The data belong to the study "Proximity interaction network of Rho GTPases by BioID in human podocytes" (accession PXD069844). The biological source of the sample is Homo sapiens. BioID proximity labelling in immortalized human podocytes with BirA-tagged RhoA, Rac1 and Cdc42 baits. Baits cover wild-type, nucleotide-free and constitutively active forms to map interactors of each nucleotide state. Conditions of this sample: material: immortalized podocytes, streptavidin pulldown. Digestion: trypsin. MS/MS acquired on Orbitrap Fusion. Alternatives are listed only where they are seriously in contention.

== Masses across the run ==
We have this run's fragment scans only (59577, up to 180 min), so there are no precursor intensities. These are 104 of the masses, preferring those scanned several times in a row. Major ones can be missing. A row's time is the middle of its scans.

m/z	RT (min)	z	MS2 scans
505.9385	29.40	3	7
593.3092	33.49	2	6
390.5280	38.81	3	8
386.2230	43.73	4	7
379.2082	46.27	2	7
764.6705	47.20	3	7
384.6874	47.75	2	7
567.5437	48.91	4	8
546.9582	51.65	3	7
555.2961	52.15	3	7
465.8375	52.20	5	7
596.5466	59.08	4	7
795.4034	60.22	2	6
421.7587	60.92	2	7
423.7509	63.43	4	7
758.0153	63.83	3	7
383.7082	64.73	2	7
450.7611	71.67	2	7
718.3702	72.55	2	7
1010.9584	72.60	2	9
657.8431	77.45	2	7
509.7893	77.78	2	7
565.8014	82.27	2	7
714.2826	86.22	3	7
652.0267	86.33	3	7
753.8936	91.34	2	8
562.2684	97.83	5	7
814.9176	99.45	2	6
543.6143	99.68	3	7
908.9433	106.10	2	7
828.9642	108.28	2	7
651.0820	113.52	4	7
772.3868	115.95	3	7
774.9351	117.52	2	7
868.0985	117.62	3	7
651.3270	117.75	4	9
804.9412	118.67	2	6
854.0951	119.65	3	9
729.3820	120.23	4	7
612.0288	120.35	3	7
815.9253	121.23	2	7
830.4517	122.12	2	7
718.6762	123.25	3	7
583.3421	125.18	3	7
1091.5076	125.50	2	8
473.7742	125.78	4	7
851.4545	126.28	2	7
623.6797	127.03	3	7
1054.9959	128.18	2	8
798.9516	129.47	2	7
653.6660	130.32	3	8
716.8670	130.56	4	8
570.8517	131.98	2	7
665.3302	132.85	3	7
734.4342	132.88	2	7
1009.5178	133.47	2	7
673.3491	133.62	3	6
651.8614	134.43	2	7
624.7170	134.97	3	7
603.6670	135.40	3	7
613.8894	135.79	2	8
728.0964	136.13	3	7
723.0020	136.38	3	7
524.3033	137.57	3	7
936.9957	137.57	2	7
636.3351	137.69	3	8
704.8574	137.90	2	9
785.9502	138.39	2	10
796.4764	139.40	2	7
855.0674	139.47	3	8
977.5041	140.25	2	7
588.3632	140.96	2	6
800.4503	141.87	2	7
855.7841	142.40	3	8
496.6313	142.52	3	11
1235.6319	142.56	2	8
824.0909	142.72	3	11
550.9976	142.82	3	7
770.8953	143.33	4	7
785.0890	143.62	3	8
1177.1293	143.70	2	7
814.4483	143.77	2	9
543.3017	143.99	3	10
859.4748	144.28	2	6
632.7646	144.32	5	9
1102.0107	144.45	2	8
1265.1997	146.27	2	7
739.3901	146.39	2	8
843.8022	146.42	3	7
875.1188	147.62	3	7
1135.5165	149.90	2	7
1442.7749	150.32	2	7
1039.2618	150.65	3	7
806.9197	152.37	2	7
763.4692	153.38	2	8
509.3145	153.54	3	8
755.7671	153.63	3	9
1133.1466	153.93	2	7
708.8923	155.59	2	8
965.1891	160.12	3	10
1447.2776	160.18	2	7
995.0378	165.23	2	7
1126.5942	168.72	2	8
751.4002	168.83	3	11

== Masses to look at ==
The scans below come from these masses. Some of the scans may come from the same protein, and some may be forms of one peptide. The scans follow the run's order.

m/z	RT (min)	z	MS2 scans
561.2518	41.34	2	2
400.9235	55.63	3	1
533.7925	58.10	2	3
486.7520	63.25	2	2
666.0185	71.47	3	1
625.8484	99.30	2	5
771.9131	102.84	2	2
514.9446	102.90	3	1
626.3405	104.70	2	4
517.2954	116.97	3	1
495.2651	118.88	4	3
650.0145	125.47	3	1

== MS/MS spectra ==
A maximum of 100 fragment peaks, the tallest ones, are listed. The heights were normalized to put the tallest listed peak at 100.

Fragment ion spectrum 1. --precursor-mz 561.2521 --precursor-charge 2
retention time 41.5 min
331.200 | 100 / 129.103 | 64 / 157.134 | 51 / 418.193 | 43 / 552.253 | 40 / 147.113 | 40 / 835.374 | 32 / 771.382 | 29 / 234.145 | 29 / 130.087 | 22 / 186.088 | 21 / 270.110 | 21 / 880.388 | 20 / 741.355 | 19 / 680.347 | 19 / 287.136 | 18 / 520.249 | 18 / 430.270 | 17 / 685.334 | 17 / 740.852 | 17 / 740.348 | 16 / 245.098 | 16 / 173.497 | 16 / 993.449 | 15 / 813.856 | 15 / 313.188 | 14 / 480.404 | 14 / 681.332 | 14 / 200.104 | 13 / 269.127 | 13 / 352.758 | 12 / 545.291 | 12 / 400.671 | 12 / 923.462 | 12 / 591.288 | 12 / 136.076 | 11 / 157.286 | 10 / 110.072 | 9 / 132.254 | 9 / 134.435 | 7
What each peak is: 147.113 [y1 +K]; 234.145 [y2 +S]; 331.200 [y3 +P]; 430.270 [y4 +V]; 591.288 [y5 +C(cm)]; 835.374 [y7 +PM(ox)]; 418.193 [y7²⁺]; 993.449 [y9 +GT]; 186.088 [b2 +QG]; 287.136 [b3 +T]; 129.103 [y1-H2O]; 130.087 [y1-NH3]; 313.188 [y3-H2O]; 269.127 [b3-H2O]; 270.110 [b3-NH3]; 552.253 [precursor-H2O²⁺]; 245.098 [int PM(ox)]
Best hit: QGTPM(ox)C(cm)VPSK - 0.99
From: Eukaryotic translation initiation factor 5B (EIF5B, O60841)

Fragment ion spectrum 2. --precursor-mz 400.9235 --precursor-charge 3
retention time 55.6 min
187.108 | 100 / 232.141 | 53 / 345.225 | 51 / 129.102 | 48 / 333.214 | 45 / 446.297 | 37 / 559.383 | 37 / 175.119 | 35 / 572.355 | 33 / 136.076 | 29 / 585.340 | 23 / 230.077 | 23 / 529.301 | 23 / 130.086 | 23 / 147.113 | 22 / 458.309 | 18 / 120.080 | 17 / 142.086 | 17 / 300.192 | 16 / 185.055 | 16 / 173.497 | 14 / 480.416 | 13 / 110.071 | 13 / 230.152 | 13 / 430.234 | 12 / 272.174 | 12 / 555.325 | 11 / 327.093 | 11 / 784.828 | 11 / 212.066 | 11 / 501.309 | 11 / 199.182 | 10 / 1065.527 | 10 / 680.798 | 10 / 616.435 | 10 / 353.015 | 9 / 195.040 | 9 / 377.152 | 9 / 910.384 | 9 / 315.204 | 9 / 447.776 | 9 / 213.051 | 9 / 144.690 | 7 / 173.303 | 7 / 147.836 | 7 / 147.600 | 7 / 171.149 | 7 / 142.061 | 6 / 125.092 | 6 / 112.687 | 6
What each peak is: no ion series assigned
Best hit: none found

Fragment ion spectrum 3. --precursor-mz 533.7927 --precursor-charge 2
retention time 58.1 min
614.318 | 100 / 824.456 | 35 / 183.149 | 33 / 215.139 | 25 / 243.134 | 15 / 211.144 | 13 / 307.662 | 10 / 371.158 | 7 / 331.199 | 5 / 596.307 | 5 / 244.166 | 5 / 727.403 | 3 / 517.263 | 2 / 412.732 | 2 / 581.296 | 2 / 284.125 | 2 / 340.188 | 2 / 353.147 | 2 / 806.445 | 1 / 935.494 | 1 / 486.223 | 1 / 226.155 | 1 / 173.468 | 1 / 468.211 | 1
What each peak is: 244.166 [y2 +PK]; 331.199 [y3 +S]; 517.263 [y5 +GE]; 614.318 [y6 +P]; 307.662 [y6²⁺]; 727.403 [y7 +I]; 824.456 [y8 +P]; 412.732 [y8²⁺]; 243.134 [b2 +IE]; 340.188 [b3 +P]; 226.155 [y2-H2O]; 596.307 [y6-H2O]; 806.445 [y8-H2O]; 935.494 [y9-H2O]; 215.139 [a2]; 183.149 [int PI-CO]; 211.144 [int PI]; 284.125 [int PGE]; 371.158 [int PGES]; 468.211 [int PGESP]; 581.296 [int PIPGES]
Best hit: IEPIPGESPK - 0.99
From: Eukaryotic translation initiation factor 5B (EIF5B, O60841)

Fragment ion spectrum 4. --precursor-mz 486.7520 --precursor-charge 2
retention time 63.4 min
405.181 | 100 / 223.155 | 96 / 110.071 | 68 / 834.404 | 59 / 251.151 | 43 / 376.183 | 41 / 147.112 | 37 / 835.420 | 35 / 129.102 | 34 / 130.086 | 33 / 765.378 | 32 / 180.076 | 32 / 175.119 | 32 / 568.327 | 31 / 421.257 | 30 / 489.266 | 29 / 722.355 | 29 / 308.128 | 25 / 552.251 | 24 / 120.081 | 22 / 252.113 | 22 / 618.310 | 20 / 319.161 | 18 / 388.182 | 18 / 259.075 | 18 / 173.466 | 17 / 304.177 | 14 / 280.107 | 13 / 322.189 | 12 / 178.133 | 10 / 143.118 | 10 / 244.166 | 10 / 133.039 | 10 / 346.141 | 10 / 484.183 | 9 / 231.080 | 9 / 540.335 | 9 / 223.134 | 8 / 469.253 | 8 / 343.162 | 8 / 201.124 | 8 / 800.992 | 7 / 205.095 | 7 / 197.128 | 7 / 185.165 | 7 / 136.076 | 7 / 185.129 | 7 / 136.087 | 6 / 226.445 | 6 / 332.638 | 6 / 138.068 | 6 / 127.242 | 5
What each peak is: 147.112 [y1 +K]; 308.128 [y2 +C(cm)]; 405.181 [y3 +P]; 552.251 [y4 +F]; 722.355 [y6 +AV]; 251.151 [b2 +HI]; 322.189 [b3 +A]; 421.257 [b4 +V]; 568.327 [b5 +F]; 129.102 [y1-H2O]; 130.086 [y1-NH3]; 304.177 [b3-H2O]; 223.155 [a2]; 185.129 [int IA]; 231.080 [int PC(cm)-CO]; 259.075 [int PC(cm)]; 110.071 [imm(H)]; 120.081 [imm(F)]
Best hit: HIAVFPC(cm)K - 0.99
From: Eukaryotic translation initiation factor 5B (EIF5B, O60841)

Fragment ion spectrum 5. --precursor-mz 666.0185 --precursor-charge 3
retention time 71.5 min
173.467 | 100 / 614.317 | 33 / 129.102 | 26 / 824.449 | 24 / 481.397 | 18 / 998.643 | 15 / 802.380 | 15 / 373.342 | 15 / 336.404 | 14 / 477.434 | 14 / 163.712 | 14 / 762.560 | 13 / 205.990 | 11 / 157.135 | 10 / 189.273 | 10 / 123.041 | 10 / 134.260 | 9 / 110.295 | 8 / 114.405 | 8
What each peak is: 614.317 [y6]; 824.449 [y8 +PI]; 802.380 [b7]; 129.102 [y1-H2O]
Best hit: KGQEVC(cm)VKIEPIPGESPK - 0.60; or anything else - 0.40
From: Eukaryotic translation initiation factor 5B (EIF5B, O60841), if the peptide is right

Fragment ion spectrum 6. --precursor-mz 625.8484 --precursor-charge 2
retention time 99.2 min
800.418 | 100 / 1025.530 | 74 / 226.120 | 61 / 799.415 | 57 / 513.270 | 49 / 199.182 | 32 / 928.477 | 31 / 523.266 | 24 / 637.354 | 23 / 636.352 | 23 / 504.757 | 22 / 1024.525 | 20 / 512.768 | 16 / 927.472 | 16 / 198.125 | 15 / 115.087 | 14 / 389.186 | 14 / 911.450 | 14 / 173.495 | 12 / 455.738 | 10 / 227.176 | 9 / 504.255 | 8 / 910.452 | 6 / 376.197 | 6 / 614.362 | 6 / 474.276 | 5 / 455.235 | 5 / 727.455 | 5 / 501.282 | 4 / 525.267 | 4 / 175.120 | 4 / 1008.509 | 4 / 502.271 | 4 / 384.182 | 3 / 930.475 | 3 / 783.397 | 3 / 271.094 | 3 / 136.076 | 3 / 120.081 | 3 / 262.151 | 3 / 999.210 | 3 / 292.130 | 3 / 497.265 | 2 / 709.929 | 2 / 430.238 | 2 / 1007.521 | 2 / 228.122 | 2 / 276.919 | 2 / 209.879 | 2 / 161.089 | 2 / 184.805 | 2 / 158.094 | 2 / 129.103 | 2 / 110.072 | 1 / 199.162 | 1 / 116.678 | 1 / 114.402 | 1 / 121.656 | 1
What each peak is: 175.120 [y1 +R]; 262.151 [y2 +S]; 376.197 [y3 +N]; 523.266 [y4 +F]; 636.352 [y5 +I]; 799.415 [y6 +Y]; 927.472 [y7 +Q]; 1024.525 [y8 +P]; 512.768 [y8²⁺]; 227.176 [b2 +IL]; 158.094 [y1-NH3]; 910.452 [y7-NH3]; 455.235 [y7-H2O²⁺]; 504.255 [y8-NH3²⁺]; 199.182 [a2]; 389.186 [int PQY]; 502.271 [int LPQY]; 120.081 [imm(F)]; 136.076 [imm(Y)]
Best hit: ILPQYIFNSR - 0.99
From: Eukaryotic translation initiation factor 5B (EIF5B, O60841)

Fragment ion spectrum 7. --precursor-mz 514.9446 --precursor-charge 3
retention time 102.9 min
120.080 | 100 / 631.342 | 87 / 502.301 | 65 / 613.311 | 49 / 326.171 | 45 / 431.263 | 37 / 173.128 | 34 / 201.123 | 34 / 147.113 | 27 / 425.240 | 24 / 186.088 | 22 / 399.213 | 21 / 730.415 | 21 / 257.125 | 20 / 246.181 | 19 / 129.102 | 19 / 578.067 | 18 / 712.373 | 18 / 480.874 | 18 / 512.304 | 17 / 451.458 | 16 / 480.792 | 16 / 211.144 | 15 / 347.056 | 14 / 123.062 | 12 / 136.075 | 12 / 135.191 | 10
What each peak is: 147.113 [y1 +K]; 246.181 [y2 +V]; 431.263 [y4 +GQ]; 502.301 [y5 +A]; 631.342 [y6 +E]; 730.415 [y7 +V]; 326.171 [b3 +DPI]; 425.240 [b4 +V]; 613.311 [b6 +MG]; 712.373 [b7 +V]; 129.102 [y1-H2O]; 173.128 [int VT-CO]; 186.088 [int GQ]; 201.123 [int VT]; 211.144 [int PI]; 257.125 [int AGQ]
Best hit: DPIVMGVTVEAGQVK - 0.99
From: Eukaryotic translation initiation factor 5B (EIF5B, O60841)

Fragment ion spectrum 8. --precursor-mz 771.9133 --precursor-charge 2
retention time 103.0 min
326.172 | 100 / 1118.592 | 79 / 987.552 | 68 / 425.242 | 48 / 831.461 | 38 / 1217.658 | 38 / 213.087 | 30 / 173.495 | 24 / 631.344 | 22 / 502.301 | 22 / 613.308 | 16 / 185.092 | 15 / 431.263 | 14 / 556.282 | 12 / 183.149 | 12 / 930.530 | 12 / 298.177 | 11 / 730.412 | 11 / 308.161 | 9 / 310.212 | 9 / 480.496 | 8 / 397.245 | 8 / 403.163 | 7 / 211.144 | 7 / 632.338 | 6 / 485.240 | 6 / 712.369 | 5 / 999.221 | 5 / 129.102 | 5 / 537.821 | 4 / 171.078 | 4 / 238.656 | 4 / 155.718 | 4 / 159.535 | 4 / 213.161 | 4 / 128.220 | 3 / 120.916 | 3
The same neutral mass as scan 7, at another charge and at about the same time. The peaks in common include scan 7's b3, b4, b6, b7, y4, y5, y6 and y7.
What each peak is: 431.263 [y4]; 502.301 [y5 +A]; 631.344 [y6 +E]; 730.412 [y7 +V]; 831.461 [y8 +T]; 930.530 [y9 +V]; 987.552 [y10 +G]; 1118.592 [y11 +M]; 1217.658 [y12 +V]; 213.087 [b2 +DP]; 326.172 [b3 +I]; 425.242 [b4 +V]; 556.282 [b5 +M]; 613.308 [b6 +G]; 712.369 [b7 +V]; 129.102 [y1-H2O]; 308.161 [b3-H2O]; 185.092 [a2]; 298.177 [a3]; 397.245 [a4]; 183.149 [int PI-CO]; 211.144 [int PI]; 213.161 [int IV]; 310.212 [int PIV]
Best hit: DPIVMGVTVEAGQVK - 0.99
From: Eukaryotic translation initiation factor 5B (EIF5B, O60841)

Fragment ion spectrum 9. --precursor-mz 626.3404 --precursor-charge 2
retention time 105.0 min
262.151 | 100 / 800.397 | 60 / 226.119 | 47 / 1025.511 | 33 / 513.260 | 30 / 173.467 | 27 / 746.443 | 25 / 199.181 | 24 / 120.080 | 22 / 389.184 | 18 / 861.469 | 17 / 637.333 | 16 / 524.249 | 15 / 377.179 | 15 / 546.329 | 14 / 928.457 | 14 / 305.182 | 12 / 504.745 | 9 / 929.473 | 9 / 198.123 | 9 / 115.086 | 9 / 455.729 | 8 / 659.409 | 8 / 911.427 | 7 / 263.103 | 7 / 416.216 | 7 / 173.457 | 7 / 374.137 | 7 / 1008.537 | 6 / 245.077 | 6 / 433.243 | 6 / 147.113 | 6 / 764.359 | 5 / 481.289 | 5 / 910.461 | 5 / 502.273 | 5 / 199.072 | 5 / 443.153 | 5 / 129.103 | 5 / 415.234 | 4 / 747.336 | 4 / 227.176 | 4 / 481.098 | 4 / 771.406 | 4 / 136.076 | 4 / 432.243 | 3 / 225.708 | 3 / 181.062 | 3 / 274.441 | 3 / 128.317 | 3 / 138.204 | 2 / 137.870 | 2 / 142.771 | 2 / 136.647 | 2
Relative to scan 6, this peptide measures about 0.98 Da heavier. Shared peaks include scan 6's b2 and y2. Moved by the same mass: that scan's y3 to 377.179, y4 to 524.249, y5 to 637.333, y6 to 800.397, y7 to 928.457.
What each peak is: 262.151 [y2 +SR]; 377.179 [y3 +N(deam)]; 524.249 [y4 +F]; 637.333 [y5 +I]; 800.397 [y6 +Y]; 928.457 [y7 +Q]; 1025.511 [y8 +P]; 513.260 [y8²⁺]; 227.176 [b2 +IL]; 911.427 [y7-NH3]; 455.729 [y7-H2O²⁺]; 504.745 [y8-NH3²⁺]; 199.181 [a2]; 198.123 [int PQ-CO]; 226.119 [int PQ]; 263.103 [int FN(deam)]; 389.184 [int PQY]; 120.080 [imm(F)]; 136.076 [imm(Y)]
Best hit: ILPQYIFN(deam)SR - 0.99
From: Eukaryotic translation initiation factor 5B (EIF5B, O60841)

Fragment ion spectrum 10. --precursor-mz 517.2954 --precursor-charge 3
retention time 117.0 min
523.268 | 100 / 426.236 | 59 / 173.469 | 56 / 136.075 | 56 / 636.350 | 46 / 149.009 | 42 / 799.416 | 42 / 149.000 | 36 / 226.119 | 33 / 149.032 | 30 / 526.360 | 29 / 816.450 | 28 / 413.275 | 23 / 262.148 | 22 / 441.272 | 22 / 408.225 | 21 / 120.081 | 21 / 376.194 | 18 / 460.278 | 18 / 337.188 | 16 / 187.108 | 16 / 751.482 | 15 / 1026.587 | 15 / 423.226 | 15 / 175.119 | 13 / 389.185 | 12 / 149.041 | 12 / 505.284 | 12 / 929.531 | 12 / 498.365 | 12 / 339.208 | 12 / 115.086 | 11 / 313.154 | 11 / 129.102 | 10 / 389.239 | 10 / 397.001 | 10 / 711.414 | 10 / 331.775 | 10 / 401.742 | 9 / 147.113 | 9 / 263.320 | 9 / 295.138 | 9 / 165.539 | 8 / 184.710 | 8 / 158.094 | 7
Against scan 6, this peptide measures about 299.18 Da heavier. The peaks in common include that scan's y1, y2, y3, y4, y5 and y6. Shifted by that mass: that scan's b2 to 526.360 (b4 here).
What each peak is: 175.119 [y1 +R]; 262.148 [y2 +S]; 376.194 [y3 +N]; 523.268 [y4 +F]; 636.350 [y5 +I]; 799.416 [y6 +Y]; 413.275 [b3 +IK(cm)I]; 526.360 [b4 +L]; 751.482 [b6 +PQ]; 158.094 [y1-NH3]; 498.365 [a4]; 389.185 [int PQY]; 120.081 [imm(F)]; 136.075 [imm(Y)]
Best hit: IK(cm)ILPQYIFNSR - 0.70; or anything else - 0.30
From: Eukaryotic translation initiation factor 5B (EIF5B, O60841), if the peptide is right

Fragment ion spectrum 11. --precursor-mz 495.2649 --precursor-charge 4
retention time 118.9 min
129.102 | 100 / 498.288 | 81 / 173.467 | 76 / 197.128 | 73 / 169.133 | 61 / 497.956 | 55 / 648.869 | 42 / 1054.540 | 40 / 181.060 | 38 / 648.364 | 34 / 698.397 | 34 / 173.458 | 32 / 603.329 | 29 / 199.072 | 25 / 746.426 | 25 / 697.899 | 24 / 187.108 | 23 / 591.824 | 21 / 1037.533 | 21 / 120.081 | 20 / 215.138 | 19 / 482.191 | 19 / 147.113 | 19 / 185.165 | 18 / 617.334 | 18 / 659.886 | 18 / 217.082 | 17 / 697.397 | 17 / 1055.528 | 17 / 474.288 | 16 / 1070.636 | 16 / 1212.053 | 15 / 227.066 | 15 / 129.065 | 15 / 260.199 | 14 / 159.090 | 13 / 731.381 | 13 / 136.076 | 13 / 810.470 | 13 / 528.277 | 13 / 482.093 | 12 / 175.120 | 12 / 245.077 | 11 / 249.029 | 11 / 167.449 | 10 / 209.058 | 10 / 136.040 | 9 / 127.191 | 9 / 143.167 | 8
What each peak is: no ion series assigned
Best hit: no peptide assigned

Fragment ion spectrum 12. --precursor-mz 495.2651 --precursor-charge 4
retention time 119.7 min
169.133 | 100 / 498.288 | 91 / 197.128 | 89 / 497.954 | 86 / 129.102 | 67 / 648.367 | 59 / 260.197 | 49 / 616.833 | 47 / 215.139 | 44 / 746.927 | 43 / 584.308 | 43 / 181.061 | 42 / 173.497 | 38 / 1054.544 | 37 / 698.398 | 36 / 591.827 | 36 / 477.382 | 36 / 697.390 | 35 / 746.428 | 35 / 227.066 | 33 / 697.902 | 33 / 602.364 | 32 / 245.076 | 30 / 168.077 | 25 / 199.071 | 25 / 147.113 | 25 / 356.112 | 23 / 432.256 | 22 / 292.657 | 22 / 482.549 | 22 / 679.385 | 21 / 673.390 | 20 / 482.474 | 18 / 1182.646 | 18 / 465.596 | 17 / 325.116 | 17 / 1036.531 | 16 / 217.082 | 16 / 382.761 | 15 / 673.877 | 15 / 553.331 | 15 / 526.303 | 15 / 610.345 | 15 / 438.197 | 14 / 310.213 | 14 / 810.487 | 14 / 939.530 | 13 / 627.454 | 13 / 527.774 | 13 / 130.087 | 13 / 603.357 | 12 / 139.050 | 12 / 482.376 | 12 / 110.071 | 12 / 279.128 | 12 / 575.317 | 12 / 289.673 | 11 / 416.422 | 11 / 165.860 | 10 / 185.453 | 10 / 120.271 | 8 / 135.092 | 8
What each peak is: no ion series assigned
Best hit: not identified

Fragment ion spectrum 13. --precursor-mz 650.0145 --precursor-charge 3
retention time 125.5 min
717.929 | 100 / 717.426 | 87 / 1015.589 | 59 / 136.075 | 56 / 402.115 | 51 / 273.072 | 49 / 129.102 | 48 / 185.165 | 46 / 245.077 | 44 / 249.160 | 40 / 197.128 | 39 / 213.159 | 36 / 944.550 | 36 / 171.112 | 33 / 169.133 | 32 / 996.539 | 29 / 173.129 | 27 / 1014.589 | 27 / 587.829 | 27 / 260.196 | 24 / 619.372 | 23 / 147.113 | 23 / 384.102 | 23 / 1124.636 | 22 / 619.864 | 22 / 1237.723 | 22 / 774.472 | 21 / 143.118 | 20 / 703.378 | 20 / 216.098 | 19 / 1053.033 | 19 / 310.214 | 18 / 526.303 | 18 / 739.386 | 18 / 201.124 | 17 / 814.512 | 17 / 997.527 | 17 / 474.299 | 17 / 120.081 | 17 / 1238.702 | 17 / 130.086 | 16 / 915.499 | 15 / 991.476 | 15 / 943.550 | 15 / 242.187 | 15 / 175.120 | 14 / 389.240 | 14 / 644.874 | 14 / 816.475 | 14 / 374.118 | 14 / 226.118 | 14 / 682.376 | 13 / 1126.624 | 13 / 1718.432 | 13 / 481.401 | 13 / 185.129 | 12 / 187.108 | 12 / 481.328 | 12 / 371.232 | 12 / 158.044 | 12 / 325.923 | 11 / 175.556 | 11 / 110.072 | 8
What each peak is: 147.113 [y1 +K]; 260.196 [y2 +L]; 389.240 [y3 +E]; 526.303 [y4 +H]; 996.539 [y8]; 1124.636 [y9 +K]; 1237.723 [y10 +L]; 619.372 [y10²⁺]; 717.426 [y12²⁺ +PV]; 158.044 [b1 +(fo)-E]; 273.072 [b2 +D]; 402.115 [b3 +E]; 129.102 [y1-H2O]; 130.086 [y1-NH3]; 242.187 [y2-H2O]; 371.232 [y3-H2O]; 384.102 [b3-H2O]; 245.077 [a2]; 374.118 [a3]; 310.214 [int IPV]; 682.376 [int PVLKDE]; 110.072 [imm(H)]; 717.929 [y12²⁺+i]
Best hit: (fo)-EDEIPVLKDELIHELK - 0.85; or anything else - 0.15
From: Eukaryotic translation initiation factor 5B (EIF5B, O60841)

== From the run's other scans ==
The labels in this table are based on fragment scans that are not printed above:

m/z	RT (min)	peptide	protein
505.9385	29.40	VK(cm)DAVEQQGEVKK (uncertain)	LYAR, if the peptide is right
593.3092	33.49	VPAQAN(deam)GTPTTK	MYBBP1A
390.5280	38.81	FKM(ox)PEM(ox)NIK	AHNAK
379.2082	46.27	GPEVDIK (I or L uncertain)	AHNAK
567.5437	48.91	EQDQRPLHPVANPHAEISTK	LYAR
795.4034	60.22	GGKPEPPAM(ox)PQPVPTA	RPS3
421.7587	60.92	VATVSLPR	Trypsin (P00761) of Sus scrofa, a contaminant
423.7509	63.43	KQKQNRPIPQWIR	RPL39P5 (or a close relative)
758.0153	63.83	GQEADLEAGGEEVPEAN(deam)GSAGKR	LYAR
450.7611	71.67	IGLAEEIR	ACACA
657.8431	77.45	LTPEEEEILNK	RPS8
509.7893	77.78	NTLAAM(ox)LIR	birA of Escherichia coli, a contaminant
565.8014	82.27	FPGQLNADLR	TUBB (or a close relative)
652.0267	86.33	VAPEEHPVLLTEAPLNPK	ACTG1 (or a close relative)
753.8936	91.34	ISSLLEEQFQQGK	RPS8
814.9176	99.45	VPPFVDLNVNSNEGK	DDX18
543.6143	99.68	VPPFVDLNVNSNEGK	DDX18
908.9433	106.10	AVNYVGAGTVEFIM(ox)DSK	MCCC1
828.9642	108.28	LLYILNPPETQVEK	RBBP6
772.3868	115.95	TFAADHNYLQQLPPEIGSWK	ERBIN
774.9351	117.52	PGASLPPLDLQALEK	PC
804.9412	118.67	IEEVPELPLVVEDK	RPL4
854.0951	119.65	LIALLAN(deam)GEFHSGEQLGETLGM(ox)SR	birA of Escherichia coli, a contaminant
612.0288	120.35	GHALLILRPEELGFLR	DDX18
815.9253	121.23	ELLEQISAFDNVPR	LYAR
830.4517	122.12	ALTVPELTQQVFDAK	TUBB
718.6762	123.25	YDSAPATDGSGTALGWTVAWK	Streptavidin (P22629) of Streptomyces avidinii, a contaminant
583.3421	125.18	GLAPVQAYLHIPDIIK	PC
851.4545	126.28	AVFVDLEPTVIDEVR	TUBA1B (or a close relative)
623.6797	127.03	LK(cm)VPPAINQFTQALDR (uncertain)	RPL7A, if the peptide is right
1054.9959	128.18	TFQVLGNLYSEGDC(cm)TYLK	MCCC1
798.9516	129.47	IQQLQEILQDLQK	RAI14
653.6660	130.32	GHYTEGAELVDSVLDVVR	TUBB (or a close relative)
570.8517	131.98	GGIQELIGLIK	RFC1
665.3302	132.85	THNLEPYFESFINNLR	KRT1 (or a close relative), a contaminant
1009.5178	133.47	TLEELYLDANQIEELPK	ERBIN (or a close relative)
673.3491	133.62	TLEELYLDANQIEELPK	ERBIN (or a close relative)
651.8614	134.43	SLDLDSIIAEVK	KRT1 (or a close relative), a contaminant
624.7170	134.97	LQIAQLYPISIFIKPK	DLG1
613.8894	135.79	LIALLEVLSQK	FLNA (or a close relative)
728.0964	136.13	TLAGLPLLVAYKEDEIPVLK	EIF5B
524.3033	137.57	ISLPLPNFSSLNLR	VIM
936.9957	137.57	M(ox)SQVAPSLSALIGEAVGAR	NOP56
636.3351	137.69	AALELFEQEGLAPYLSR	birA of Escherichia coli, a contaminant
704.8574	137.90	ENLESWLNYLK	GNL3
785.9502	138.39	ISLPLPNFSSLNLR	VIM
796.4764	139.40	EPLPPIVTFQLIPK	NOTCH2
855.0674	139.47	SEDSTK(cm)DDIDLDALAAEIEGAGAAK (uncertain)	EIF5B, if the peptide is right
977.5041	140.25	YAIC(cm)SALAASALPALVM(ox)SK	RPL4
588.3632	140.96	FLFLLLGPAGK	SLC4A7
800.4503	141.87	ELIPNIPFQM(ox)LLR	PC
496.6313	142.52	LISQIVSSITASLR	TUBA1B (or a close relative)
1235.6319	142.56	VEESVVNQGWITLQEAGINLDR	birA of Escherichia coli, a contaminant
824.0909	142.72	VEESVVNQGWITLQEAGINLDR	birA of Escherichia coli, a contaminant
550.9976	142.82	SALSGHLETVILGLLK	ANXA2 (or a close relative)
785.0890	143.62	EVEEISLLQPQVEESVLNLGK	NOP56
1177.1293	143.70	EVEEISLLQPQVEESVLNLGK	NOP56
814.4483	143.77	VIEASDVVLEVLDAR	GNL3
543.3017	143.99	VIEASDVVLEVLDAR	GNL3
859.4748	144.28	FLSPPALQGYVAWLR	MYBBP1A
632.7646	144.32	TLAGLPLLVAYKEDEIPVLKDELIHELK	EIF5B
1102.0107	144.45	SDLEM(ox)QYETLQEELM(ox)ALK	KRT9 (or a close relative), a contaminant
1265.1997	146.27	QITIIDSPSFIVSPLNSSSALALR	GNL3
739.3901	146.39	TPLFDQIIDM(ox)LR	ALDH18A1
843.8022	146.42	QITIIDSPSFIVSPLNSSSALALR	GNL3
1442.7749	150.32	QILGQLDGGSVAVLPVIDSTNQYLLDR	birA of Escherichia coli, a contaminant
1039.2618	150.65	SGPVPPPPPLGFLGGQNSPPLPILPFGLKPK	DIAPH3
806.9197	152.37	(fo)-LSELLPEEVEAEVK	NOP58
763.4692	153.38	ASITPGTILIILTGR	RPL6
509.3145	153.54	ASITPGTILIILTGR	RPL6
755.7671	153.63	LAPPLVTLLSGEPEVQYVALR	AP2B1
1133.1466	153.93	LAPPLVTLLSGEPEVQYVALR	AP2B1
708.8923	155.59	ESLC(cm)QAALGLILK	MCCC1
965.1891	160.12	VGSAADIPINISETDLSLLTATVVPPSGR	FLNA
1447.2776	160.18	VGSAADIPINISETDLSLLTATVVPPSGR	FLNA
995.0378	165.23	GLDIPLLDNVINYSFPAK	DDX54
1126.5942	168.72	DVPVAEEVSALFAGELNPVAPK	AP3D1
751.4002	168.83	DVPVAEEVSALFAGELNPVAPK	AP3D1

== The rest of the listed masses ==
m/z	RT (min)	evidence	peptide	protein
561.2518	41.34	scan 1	QGTPM(ox)C(cm)VPSK	EIF5B
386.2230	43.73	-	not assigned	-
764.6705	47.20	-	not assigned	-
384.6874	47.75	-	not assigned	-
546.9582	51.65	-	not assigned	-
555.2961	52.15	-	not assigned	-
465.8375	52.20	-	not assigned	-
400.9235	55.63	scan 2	not assigned	-
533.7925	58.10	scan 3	IEPIPGESPK	EIF5B
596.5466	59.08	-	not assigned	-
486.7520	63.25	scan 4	HIAVFPC(cm)K	EIF5B
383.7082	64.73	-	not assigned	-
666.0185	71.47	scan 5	KGQEVC(cm)VKIEPIPGESPK (uncertain)	EIF5B, if the peptide is right
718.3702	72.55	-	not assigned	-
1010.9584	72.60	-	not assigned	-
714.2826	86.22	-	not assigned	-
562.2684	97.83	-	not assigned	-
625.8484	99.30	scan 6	ILPQYIFNSR	EIF5B
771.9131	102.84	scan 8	DPIVMGVTVEAGQVK	EIF5B
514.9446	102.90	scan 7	DPIVMGVTVEAGQVK	EIF5B
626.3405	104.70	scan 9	ILPQYIFN(deam)SR	EIF5B
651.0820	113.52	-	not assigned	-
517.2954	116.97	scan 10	IK(cm)ILPQYIFNSR (uncertain)	EIF5B, if the peptide is right
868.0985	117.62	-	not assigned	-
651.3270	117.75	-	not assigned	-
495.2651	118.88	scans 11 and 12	not assigned	-
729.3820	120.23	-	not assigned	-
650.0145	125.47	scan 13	(fo)-EDEIPVLKDELIHELK	EIF5B
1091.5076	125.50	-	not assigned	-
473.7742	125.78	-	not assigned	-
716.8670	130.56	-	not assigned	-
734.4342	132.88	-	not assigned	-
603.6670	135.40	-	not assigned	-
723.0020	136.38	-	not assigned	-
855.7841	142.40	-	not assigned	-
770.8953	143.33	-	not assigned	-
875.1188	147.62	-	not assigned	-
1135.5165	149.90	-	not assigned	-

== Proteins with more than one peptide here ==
- Scans 1, 3, 4, 6, 7, 8, 9 and 13: 6 peptides of Eukaryotic translation initiation factor 5B (EIF5B, O60841). These scans cover residues 953-968, 1086-1093, 1096-1130 and 1161-1170 of its 1220 residues. Scans 5 and 10 may belong here too.